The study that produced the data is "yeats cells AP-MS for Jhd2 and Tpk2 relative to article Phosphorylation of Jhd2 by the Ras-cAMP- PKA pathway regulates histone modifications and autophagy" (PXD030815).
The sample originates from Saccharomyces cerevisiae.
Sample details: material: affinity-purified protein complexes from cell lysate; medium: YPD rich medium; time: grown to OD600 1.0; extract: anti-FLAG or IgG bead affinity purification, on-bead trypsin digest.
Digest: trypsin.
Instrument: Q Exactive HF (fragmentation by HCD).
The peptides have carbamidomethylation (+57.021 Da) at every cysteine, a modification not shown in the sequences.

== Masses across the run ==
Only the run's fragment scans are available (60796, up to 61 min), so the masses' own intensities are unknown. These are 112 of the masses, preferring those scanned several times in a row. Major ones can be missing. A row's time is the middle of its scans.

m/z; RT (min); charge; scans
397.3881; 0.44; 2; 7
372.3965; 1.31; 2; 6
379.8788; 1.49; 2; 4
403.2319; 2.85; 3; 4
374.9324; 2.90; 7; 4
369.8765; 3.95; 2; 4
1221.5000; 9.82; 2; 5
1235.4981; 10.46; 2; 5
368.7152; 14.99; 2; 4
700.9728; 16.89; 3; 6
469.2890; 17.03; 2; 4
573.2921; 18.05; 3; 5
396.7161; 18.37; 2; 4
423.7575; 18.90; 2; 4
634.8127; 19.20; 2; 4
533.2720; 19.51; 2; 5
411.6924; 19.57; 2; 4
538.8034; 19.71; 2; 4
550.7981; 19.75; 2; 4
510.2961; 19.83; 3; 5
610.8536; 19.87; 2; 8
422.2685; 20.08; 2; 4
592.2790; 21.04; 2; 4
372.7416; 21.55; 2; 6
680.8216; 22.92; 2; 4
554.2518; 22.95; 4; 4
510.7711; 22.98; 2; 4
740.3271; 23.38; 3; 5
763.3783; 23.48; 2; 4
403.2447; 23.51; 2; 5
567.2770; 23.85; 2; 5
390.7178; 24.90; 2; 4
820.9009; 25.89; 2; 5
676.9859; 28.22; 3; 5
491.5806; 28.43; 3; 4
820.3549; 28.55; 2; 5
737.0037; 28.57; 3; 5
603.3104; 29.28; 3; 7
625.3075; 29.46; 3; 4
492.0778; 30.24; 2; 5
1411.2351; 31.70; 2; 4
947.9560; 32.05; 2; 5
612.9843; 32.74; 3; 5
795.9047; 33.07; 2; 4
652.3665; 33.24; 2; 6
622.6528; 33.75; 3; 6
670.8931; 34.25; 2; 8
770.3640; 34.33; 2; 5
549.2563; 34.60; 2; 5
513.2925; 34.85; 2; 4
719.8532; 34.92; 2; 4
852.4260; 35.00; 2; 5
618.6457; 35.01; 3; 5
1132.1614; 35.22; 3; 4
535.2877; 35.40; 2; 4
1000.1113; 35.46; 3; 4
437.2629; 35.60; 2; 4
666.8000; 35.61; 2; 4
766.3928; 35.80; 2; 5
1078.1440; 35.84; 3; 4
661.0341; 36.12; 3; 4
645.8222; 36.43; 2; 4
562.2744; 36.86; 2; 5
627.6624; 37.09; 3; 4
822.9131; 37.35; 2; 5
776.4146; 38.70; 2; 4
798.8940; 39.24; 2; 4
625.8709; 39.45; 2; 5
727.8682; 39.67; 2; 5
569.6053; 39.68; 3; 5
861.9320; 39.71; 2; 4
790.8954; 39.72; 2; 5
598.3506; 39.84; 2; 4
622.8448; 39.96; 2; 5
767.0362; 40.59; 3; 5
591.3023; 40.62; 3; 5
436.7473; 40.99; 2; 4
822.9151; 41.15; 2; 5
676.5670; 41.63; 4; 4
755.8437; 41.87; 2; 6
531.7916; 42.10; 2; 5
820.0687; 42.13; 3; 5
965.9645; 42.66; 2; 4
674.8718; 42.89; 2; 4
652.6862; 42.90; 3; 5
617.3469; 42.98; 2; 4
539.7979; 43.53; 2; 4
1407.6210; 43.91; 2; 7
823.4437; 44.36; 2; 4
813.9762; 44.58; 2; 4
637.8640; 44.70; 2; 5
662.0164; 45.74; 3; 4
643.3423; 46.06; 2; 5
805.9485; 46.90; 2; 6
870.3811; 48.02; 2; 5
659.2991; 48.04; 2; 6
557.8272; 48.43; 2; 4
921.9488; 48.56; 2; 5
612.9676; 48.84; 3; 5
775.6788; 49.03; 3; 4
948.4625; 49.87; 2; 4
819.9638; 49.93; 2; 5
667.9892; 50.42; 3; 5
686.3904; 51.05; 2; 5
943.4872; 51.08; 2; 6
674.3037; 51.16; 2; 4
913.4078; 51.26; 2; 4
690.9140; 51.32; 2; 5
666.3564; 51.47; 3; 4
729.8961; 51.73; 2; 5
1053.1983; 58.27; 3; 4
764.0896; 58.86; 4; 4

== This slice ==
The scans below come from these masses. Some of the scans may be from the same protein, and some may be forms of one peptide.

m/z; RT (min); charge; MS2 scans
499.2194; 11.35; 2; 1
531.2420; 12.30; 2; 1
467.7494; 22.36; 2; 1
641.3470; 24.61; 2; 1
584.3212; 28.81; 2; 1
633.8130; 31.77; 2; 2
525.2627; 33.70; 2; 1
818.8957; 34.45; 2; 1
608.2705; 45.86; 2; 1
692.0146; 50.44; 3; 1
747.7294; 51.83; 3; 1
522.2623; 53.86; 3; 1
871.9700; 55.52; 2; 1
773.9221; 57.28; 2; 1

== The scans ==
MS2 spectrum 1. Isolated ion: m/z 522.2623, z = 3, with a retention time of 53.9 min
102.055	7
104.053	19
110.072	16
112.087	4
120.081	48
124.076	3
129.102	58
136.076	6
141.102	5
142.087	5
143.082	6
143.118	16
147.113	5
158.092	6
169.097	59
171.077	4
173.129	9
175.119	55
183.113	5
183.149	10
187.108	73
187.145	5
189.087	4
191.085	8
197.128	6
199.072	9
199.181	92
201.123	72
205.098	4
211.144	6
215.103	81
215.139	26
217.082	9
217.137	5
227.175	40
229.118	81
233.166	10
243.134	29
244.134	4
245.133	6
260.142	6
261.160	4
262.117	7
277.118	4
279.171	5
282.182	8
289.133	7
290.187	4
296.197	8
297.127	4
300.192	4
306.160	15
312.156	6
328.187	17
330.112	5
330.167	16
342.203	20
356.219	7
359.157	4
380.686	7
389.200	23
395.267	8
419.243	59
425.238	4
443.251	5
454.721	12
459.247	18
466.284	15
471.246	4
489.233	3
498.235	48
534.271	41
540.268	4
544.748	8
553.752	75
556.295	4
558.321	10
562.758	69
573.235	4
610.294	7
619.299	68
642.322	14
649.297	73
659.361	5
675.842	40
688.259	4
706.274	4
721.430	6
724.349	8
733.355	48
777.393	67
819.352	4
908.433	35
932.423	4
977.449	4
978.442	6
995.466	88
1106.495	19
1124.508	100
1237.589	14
Fragment assignments: 175.119 (y1 +R), 306.160 (y2 +M), 419.243 (y3 +I), 534.271 (y4 +D), 649.297 (y5 +D), 777.393 (y6 +K), 389.200 (y6++), 908.433 (y7 +M), 454.721 (y7++), 995.466 (y8 +S), 498.235 (y8++), 1124.508 (y9 +E), 562.758 (y9++), 1237.589 (y10 +I), 619.299 (y10++), 675.842 (y11++ +L), 733.355 (y12++ +D), 215.103 (b2 +VD), 328.187 (b3 +L), 158.092 (y1-NH3), 289.133 (y2-NH3), 380.686 (y6-NH3++), 977.449 (y8-H2O), 978.442 (y8-NH3), 489.233 (y8-H2O++), 1106.495 (y9-H2O), 553.752 (y9-H2O++), 610.294 (y10-H2O++), 724.349 (y12-H2O++), 187.108 (a2), 300.192 (a3), 189.087 (internal ES-CO), 199.072 (internal ES-H2O), 199.181 (internal LI-CO), 201.123 (internal DL-CO), 215.139 (internal IE-CO), 217.082 (internal ES), 217.137 (internal IM-CO), 227.175 (internal LI), 229.118 (internal DL), 243.134 (internal IE), 245.133 (internal IM), 260.142 (internal MK), 312.156 (internal IES-H2O), 330.167 (internal IES), 342.203 (internal DLI), 356.219 (internal LIE), 359.157 (internal KDD), 443.251 (internal LIES), 471.246 (internal DLIE), 102.055 (E immonium), 104.053 (M immonium), 112.087 (R-NH3 immonium)
Hits:
  VDLIESMKDDIMR (confidence 0.99)
Protein: V-type proton ATPase subunit E (VMA4, P22203)

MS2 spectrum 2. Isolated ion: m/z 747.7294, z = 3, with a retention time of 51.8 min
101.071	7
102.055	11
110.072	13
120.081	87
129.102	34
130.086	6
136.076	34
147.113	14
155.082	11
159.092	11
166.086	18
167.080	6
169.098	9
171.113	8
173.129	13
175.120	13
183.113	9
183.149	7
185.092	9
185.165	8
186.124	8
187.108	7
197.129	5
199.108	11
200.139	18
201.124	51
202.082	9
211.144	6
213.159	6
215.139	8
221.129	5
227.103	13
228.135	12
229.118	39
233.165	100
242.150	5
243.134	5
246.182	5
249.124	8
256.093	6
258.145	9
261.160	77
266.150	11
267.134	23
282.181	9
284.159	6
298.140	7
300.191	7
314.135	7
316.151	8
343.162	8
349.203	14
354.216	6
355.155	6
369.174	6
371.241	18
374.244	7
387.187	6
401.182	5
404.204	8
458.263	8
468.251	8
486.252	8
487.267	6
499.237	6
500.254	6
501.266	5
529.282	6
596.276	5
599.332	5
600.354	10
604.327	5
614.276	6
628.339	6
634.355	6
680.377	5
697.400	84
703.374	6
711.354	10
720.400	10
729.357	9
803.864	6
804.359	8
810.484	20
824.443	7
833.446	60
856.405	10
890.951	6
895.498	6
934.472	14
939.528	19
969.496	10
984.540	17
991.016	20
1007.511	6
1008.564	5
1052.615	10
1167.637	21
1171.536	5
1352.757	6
Fragment assignments: 175.120 (y1 +R), 371.241 (y3 +PV), 186.124 (y3++), 697.400 (y6 +PTQ), 349.203 (y6++), 810.484 (y7 +L), 939.528 (y8 +E), 1052.615 (y9 +I), 1167.637 (y10 +D), 1352.757 (y12 +GK), 720.400 (y13++ +S), 833.446 (y15++ +PE), 890.951 (y16++ +D), 934.472 (y17++ +S), 991.016 (y18++ +L), 261.160 (b2 +LF), 374.244 (b3 +L), 354.216 (y3-NH3), 680.377 (y6-NH3), 824.443 (y15-H2O++), 233.165 (a2), 171.113 (internal PT-CO), 173.129 (internal LS-CO), 183.113 (internal LS-H2O), 183.149 (internal LP-CO), 197.129 (internal PV), 199.108 (internal PT), 201.124 (internal LS), 211.144 (internal LP), 215.139 (internal IE-CO), 227.103 (internal PE), 229.118 (internal DI), 243.134 (internal IE), 298.140 (internal LSD-H2O), 314.135 (internal PES), 316.151 (internal LSD), 614.276 (internal PESGKD), 101.071 (Q immonium), 102.055 (E immonium), 120.081 (F immonium)
Hits:
  LFLSDPESGKDIELPTQPVR (confidence 0.99)
Protein: Ubiquitin-binding protein CUE5 (CUE5, Q08412)

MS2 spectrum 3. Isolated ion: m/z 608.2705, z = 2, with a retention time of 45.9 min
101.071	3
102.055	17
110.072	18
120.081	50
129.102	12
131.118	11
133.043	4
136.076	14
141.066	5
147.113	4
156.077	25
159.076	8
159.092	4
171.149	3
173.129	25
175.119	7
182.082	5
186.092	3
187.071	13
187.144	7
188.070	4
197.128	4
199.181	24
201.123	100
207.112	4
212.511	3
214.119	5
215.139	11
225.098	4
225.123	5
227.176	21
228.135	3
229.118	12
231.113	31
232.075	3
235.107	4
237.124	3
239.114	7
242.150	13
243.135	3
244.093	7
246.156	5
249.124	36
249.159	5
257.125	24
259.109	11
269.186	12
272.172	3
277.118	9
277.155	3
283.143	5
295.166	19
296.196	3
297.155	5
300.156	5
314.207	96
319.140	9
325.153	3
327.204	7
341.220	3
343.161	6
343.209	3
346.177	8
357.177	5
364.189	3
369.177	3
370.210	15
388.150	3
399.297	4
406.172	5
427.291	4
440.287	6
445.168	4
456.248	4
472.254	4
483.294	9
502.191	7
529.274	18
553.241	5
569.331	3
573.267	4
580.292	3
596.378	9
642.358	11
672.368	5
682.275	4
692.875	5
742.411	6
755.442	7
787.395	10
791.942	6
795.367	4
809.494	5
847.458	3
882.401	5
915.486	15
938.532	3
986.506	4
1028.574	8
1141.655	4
Fragment assignments: 182.082 (y1 +Y), 319.140 (y2 +H), 406.172 (y3 +S), 553.241 (y4 +F), 795.367 (y6 +LE), 882.401 (y7 +S), 187.071 (b2 +GE), 159.076 (a2), 102.055 (E immonium), 110.072 (H immonium), 120.081 (F immonium), 136.076 (Y immonium)
Hits:
  GEFSLEFSHY (confidence 0.90)
Protein: Elongation factor G, mitochondrial (MEF1, P25039)

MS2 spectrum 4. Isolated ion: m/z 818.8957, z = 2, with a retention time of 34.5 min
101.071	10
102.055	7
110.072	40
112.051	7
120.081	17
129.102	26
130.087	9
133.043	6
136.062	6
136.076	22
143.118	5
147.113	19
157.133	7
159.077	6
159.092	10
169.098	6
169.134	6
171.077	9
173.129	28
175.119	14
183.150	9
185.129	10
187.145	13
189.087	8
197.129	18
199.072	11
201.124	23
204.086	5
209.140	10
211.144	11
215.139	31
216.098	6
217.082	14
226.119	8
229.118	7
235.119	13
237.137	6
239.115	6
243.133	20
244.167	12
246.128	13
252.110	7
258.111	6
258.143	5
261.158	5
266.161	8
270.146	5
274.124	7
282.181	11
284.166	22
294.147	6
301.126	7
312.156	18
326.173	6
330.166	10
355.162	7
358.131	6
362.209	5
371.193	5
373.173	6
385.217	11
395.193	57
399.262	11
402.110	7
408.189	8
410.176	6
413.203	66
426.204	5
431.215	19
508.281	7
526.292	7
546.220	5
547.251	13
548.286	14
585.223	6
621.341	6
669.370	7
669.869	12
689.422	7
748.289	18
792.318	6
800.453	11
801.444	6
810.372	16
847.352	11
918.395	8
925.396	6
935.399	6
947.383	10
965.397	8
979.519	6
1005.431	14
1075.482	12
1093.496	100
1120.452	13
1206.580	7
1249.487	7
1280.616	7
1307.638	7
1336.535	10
Fragment assignments: 147.113 (y1 +K), 385.217 (y3 +TH), 548.286 (y4 +Y), 810.372 (y6 +FD), 1093.496 (y9 +PAD), 547.251 (y9++), 1206.580 (y10 +I), 1307.638 (y11 +T), 217.082 (b2 +ES), 330.166 (b3 +I), 431.215 (b4 +T), 129.102 (y1-H2O), 130.087 (y1-NH3), 266.161 (y2-H2O), 1075.482 (y9-H2O), 199.072 (b2-H2O), 312.156 (b3-H2O), 413.203 (b4-H2O), 526.292 (b5-H2O), 102.055 (a1), 189.087 (a2), 282.181 (internal IPA), 546.220 (internal PADFD), 110.072 (H immonium), 120.081 (F immonium), 136.076 (Y immonium)
Hits:
  ESITIPADFDYTHK (confidence 0.99)
Protein: Elongation factor G, mitochondrial (MEF1, P25039)

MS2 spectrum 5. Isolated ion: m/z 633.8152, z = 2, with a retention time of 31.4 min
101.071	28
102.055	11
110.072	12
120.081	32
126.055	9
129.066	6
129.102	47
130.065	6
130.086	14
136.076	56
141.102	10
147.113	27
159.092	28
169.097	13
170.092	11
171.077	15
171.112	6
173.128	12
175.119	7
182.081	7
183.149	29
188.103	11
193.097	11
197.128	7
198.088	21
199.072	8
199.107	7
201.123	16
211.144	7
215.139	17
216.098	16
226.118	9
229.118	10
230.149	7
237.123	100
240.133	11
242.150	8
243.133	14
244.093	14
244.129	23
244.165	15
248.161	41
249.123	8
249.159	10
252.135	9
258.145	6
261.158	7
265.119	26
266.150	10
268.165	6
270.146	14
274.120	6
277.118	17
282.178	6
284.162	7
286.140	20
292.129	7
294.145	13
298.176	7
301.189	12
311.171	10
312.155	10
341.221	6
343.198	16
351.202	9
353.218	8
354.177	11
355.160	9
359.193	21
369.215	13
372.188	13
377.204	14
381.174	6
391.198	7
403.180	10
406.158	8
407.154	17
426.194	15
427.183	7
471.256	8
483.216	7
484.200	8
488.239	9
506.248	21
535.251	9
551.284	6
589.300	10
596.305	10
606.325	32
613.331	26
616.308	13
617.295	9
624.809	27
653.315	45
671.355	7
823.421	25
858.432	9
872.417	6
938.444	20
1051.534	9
Fragment assignments: 147.113 (y1 +K), 248.161 (y2 +T), 377.204 (y3 +E), 506.248 (y4 +E), 653.315 (y5 +F), 823.421 (y7 +GI), 938.444 (y8 +D), 1051.534 (y9 +L), 216.098 (b2 +QS), 129.102 (y1-H2O), 130.086 (y1-NH3), 230.149 (y2-H2O), 359.193 (y3-H2O), 488.239 (y4-H2O), 198.088 (b2-H2O), 199.072 (b2-NH3), 311.171 (b3-H2O), 312.155 (b3-NH3), 426.194 (b4-H2O), 427.183 (b4-NH3), 483.216 (b5-H2O), 484.200 (b5-NH3), 596.305 (b6-H2O), 872.417 (b8-H2O), 101.071 (a1), 188.103 (a2), 301.189 (a3), 624.809 (precursor-H2O++), 286.140 (internal LDG), 406.158 (internal FEE), 102.055 (E immonium), 120.081 (F immonium)
Hits:
  QSLDGIFEETK (confidence 0.99)
Protein: V-type proton ATPase subunit E (VMA4, P22203)

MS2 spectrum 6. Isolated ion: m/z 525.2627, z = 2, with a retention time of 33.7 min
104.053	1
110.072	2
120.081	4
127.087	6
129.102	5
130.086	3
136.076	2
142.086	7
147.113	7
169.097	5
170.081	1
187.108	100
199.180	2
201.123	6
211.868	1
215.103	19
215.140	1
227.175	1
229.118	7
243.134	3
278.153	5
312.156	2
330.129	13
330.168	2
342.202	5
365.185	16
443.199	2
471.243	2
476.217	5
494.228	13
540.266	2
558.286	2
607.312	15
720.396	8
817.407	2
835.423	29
Fragment assignments: 147.113 (y1 +K), 278.153 (y2 +M), 365.185 (y3 +S), 494.228 (y4 +E), 607.312 (y5 +I), 720.396 (y6 +L), 835.423 (y7 +D), 215.103 (b2 +DV), 330.129 (b3 +D), 129.102 (y1-H2O), 130.086 (y1-NH3), 476.217 (y4-H2O), 817.407 (y7-H2O), 187.108 (a2), 199.180 (internal LI-CO), 201.123 (internal DL-CO), 215.140 (internal IE-CO), 227.175 (internal LI), 229.118 (internal DL), 243.134 (internal IE), 312.156 (internal IES-H2O), 330.168 (internal IES), 342.202 (internal DLI), 471.243 (internal DLIE), 104.053 (M immonium)
Hits:
  DVDLIESMK (confidence 0.99)
Protein: V-type proton ATPase subunit E (VMA4, P22203)

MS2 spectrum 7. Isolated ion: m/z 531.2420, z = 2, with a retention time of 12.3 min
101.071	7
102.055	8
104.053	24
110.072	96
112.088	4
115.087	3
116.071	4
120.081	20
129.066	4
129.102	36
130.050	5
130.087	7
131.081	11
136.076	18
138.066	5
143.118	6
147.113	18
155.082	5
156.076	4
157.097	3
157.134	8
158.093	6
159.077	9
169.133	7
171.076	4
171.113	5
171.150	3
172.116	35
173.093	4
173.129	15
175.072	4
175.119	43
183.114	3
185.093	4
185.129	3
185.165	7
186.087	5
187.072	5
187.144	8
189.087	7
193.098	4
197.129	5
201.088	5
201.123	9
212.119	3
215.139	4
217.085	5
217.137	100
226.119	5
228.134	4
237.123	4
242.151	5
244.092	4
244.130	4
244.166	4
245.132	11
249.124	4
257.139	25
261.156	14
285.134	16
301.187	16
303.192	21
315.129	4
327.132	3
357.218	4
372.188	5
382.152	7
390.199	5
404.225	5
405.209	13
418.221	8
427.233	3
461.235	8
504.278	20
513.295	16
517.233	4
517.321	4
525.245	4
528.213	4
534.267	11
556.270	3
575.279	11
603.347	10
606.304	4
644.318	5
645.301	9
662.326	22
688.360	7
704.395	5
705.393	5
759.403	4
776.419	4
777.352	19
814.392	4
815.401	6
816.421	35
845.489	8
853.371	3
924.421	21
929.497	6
Fragment assignments: 175.119 (y1 +R), 534.267 (y4 +PFD), 662.326 (y5 +Q), 777.352 (y6 +D), 924.421 (y7 +F), 285.134 (b2 +HF), 158.093 (y1-NH3), 644.318 (y5-H2O), 645.301 (y5-NH3), 382.152 (b3-H2O), 257.139 (a2), 101.071 (Q immonium), 110.072 (H immonium), 112.088 (R-NH3 immonium), 120.081 (F immonium)
Hits:
  HFDQPFDR (confidence 0.99)
Protein: mRNA-capping enzyme subunit alpha (CEG1, Q01159)

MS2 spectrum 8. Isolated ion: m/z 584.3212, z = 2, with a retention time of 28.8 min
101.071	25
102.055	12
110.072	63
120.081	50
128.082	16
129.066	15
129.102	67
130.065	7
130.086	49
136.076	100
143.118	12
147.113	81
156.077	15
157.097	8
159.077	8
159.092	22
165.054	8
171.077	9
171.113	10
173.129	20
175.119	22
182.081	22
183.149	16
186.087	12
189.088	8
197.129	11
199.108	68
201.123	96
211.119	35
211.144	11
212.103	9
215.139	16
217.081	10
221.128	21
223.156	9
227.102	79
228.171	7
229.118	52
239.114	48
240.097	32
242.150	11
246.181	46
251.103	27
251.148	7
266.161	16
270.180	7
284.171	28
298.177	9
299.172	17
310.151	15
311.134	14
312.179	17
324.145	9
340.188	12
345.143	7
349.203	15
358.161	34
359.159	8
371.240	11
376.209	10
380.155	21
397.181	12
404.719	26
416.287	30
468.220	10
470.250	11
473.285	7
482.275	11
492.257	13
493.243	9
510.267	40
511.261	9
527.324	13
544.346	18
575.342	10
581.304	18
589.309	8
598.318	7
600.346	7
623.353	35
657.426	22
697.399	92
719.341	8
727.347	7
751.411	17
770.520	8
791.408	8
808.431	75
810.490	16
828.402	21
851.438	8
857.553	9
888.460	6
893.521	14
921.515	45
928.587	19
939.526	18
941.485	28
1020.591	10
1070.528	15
Against scan 2, the neutral mass is about 1073.54 Da lighter. The peaks in common include that scan's y1, y3, y6, y6++, y7 and y8.
Fragment assignments: 175.119 (y1 +R), 371.240 (y3 +PV), 600.346 (y5 +TQ), 697.399 (y6 +P), 349.203 (y6++), 810.490 (y7 +L), 939.526 (y8 +E), 229.118 (b2 +DI), 358.161 (b3 +E), 482.275 (y4-NH3), 921.515 (y8-H2O), 201.123 (a2), 101.071 (Q immonium), 102.055 (E immonium)
Hits:
  DIELPTQPVR (confidence 0.99)
Protein: Ubiquitin-binding protein CUE5 (CUE5, Q08412)

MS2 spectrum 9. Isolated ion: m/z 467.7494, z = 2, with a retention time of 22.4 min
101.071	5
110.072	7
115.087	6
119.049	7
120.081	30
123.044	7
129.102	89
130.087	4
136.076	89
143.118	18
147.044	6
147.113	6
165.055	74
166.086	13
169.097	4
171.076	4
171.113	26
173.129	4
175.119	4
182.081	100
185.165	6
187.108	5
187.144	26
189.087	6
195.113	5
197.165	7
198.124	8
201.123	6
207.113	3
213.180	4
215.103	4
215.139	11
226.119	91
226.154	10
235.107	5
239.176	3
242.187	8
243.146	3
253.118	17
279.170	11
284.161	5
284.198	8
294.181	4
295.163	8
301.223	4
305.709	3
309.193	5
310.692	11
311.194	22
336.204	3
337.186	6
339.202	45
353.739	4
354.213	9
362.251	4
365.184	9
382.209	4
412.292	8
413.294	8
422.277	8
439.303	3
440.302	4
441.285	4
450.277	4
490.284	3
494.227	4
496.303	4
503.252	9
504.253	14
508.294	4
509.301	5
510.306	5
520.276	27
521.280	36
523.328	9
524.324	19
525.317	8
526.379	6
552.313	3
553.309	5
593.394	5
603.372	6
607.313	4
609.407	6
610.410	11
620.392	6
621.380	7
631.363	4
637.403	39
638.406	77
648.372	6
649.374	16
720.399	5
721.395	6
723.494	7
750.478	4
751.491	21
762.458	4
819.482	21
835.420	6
Against scan 6, the neutral mass is about 115.03 Da lighter. Shared peaks include that scan's y1, y3, y4, y5, y6 and y7. Shifted by that mass: that scan's b3 to 215.103 (b2 here).
Fragment assignments: 147.113 (y1 +K), 365.184 (y3 +SM), 494.227 (y4 +E), 607.313 (y5 +I), 720.399 (y6 +L), 835.420 (y7 +D), 215.103 (b2 +VD), 129.102 (y1-H2O), 130.087 (y1-NH3), 187.108 (a2)
Hits:
  VDLIESMK (confidence 0.85)
Protein: V-type proton ATPase subunit E (VMA4, P22203)

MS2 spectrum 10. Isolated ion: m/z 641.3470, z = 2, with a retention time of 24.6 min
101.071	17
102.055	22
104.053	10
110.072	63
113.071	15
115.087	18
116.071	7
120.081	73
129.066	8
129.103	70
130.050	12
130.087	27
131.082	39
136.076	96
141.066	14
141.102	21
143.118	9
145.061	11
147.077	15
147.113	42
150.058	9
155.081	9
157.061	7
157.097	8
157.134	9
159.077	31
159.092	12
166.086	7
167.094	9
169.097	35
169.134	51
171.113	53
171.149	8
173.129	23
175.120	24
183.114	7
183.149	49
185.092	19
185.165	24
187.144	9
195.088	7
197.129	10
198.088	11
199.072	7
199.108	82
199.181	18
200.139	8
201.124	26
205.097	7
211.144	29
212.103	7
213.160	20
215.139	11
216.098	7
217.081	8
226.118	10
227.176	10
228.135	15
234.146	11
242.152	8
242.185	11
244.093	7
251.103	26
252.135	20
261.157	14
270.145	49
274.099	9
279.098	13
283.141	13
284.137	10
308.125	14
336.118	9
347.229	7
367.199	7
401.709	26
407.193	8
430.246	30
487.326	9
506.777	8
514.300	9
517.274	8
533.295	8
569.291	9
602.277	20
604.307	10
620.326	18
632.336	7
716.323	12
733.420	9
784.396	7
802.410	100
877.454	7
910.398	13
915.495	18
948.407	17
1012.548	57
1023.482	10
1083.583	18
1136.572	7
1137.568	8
Fragment assignments: 147.113 (y1 +K), 430.246 (y3 +PW), 517.274 (y4 +S), 604.307 (y5 +S), 802.410 (y7 +PT), 401.709 (y7++), 915.495 (y8 +L), 1012.548 (y9 +P), 506.777 (y9++), 1083.583 (y10 +A), 199.108 (b2 +TP), 270.145 (b3 +A), 367.199 (b4 +P), 129.103 (y1-H2O), 130.087 (y1-NH3), 784.396 (y7-H2O), 533.295 (y10-H2O++), 252.135 (b3-H2O), 171.113 (a2), 242.152 (a3), 632.336 (precursor-H2O++), 159.092 (W immonium)
Hits:
  TPAPLPTSSPWK (confidence 0.99)
Protein: RNA-binding protein SRO9 (SRO9, P25567)

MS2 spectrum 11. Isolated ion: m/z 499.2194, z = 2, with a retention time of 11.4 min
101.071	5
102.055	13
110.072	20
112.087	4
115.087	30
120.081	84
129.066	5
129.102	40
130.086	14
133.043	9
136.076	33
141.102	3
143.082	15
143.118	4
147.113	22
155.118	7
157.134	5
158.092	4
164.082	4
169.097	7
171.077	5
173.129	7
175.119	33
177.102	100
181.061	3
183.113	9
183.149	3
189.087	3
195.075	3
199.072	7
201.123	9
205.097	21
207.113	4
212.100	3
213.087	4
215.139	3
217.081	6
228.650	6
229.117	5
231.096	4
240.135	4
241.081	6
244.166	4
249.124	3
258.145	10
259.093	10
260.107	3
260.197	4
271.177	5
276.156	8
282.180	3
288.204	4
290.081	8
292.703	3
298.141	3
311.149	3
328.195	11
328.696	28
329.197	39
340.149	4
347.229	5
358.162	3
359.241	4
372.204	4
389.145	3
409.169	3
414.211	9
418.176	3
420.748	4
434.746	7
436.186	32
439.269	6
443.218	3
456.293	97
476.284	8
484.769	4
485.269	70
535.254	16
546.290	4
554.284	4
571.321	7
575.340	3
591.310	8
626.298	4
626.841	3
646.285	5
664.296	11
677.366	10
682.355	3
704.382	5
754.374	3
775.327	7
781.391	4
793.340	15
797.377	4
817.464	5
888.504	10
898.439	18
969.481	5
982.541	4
Fragment assignments: 147.113 (y1 +K), 276.156 (y2 +E), 436.186 (y3 +C), 535.254 (y4 +V), 664.296 (y5 +E), 793.340 (y6 +E), 205.097 (b2 +GF), 129.102 (y1-H2O), 130.086 (y1-NH3), 258.145 (y2-H2O), 418.176 (y3-H2O), 646.285 (y5-H2O), 775.327 (y6-H2O), 177.102 (a2), 340.149 (internal EEV-H2O), 358.162 (internal EEV), 102.055 (E immonium), 120.081 (F immonium), 133.043 (C(cam) immonium)
Hits:
  GFEEVCEK (confidence 0.99)
Protein: Elongation factor G, mitochondrial (MEF1, P25039)

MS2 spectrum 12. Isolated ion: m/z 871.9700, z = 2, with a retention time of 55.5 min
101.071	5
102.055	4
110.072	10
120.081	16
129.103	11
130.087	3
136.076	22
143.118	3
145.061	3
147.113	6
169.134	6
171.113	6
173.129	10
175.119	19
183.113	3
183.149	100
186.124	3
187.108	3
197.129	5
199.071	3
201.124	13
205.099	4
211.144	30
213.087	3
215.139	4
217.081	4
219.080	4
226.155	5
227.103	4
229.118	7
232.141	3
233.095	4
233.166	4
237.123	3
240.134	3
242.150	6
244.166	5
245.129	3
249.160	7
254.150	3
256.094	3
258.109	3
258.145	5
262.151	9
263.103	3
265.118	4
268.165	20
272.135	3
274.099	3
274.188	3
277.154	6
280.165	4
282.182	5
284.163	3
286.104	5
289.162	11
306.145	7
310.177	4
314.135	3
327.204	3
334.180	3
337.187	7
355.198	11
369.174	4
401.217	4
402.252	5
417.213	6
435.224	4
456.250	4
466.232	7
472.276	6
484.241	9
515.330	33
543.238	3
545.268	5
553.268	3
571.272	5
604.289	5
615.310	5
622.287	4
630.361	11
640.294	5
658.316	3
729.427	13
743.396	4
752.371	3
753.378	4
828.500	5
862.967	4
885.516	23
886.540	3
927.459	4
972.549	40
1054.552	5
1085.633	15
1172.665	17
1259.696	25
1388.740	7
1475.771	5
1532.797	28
Fragment assignments: 175.119 (y1 +R), 289.162 (y2 +N), 515.330 (y4 +LI), 630.361 (y5 +D), 729.427 (y6 +V), 828.500 (y7 +V), 885.516 (y8 +G), 972.549 (y9 +S), 1085.633 (y10 +L), 1172.665 (y11 +S), 1259.696 (y12 +S), 1388.740 (y13 +E), 1475.771 (y14 +S), 1532.797 (y15 +G), 211.144 (b2 +PI), 268.165 (b3 +G), 355.198 (b4 +S), 484.241 (b5 +E), 571.272 (b6 +S), 272.135 (y2-NH3), 337.187 (b4-H2O), 466.232 (b5-H2O), 553.268 (b6-H2O), 640.294 (b7-H2O), 753.378 (b8-H2O), 183.149 (a2), 327.204 (a4), 862.967 (precursor-H2O++), 143.118 (internal IG-CO), 145.061 (internal GS), 171.113 (internal IG), 173.129 (internal SL-CO), 183.113 (internal SL-H2O), 199.071 (internal SE-H2O), 201.124 (internal SL), 217.081 (internal SE), 229.118 (internal DL), 240.134 (internal IGS-H2O), 258.145 (internal IGS), 102.055 (E immonium)
Hits:
  PIGSESSLSGVVDLINR (confidence 0.99)
Protein: Elongation factor G, mitochondrial (MEF1, P25039)

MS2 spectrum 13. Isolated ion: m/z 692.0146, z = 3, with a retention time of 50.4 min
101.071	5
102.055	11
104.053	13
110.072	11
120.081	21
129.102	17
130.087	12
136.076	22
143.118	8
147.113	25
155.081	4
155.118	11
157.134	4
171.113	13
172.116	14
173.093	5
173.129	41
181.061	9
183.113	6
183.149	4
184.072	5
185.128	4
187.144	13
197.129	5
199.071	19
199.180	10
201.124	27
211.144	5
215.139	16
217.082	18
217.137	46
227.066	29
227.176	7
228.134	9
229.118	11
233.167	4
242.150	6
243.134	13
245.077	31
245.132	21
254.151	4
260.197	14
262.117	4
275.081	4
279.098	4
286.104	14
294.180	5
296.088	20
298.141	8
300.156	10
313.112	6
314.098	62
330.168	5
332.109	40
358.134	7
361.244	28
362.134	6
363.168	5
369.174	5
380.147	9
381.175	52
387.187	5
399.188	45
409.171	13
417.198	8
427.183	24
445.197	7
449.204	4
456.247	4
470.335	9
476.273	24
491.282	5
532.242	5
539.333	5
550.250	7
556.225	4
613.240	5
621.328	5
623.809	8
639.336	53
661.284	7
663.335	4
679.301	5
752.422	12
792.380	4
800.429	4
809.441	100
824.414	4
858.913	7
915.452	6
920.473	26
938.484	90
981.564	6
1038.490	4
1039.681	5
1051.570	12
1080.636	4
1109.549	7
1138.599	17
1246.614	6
Fragment assignments: 147.113 (y1 +K), 294.180 (y2 +F), 824.414 (y7), 1109.549 (y10 +AVD), 1246.614 (y11 +H), 623.809 (y11++), 858.913 (y16++), 915.452 (y17++ +I), 245.132 (b2 +ML), 129.102 (y1-H2O), 130.087 (y1-NH3), 217.137 (a2), 102.055 (E immonium), 104.053 (M immonium), 110.072 (H immonium), 120.081 (F immonium)
Hits:
  MLINDGAIHAVDSNELSFK (confidence 0.90)
Protein: Elongation factor G, mitochondrial (MEF1, P25039)
Looks chimeric with: EDSIEGIYDTLK, 2+, precursor 691.84. Ions: 245.077 (b2), 260.197 (y2), 332.109 (b3), 361.244 (y3), 476.273 (y4), 639.336 (y5), 752.422 (y6), 809.441 (y7), 938.484 (y8), 1051.570 (y9), 1138.599 (y10)

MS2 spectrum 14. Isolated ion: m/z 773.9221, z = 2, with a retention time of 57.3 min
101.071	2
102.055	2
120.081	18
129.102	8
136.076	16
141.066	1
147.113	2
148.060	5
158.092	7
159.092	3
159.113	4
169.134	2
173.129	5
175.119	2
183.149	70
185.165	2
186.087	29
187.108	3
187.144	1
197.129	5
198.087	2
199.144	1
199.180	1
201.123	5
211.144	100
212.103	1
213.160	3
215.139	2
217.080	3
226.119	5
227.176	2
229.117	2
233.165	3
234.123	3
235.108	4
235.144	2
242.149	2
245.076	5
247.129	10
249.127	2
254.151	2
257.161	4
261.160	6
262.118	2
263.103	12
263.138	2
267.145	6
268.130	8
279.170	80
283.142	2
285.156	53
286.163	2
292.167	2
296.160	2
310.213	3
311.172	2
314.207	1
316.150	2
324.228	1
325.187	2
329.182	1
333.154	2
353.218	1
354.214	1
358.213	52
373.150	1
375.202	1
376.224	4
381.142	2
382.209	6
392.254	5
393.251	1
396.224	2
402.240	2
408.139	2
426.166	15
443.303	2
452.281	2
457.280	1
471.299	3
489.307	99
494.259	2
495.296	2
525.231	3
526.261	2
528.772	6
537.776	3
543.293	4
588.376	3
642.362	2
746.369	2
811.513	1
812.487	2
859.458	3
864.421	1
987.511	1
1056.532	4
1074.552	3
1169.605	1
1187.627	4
Fragment assignments: 148.060 (y1 +E), 247.129 (y2 +V), 245.076 (b2 +DE), 408.139 (b3 +Y), 746.369 (b6 +KPI), 859.458 (b7 +L), 987.511 (b8 +Q), 494.259 (b8++), 1074.552 (b9 +S), 537.776 (b9++), 1187.627 (b10 +L), 229.117 (y2-H2O), 1056.532 (b9-H2O), 528.772 (b9-H2O++), 217.080 (a2), 101.071 (Q immonium), 102.055 (E immonium), 136.076 (Y immonium)
Hits:
  DEYKPILQSLIVE (confidence 0.85)
Protein: V-type proton ATPase subunit E (VMA4, P22203)

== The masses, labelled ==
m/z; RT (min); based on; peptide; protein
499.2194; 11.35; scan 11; GFEEVCEK; MEF1
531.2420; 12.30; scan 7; HFDQPFDR; CEG1
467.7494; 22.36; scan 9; VDLIESMK; VMA4
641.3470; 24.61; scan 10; TPAPLPTSSPWK; SRO9
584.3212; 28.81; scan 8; DIELPTQPVR; CUE5
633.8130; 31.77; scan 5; QSLDGIFEETK; VMA4
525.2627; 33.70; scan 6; DVDLIESMK; VMA4
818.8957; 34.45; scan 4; ESITIPADFDYTHK; MEF1
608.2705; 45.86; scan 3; GEFSLEFSHY; MEF1
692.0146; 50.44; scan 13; MLINDGAIHAVDSNELSFK; MEF1
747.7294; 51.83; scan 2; LFLSDPESGKDIELPTQPVR; CUE5
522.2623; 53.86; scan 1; VDLIESMKDDIMR; VMA4
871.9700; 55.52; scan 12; PIGSESSLSGVVDLINR; MEF1
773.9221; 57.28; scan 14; DEYKPILQSLIVE; VMA4

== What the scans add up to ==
- Scans 1, 5, 6, 9 and 14: 5 peptides of V-type proton ATPase subunit E (VMA4, P22203). These scans cover residues 94-104, 115-127 and 145-158 of its 233 residues.
- Scans 2 and 8: 2 peptides of Ubiquitin-binding protein CUE5 (CUE5, Q08412). These scans cover residues 136-155 of its 411 residues.
- Scans 3, 4, 11, 12 and 13: 5 peptides of Elongation factor G, mitochondrial (MEF1, P25039). These scans cover residues 232-248, 547-560, 608-615, 628-646 and 730-739 of its 761 residues.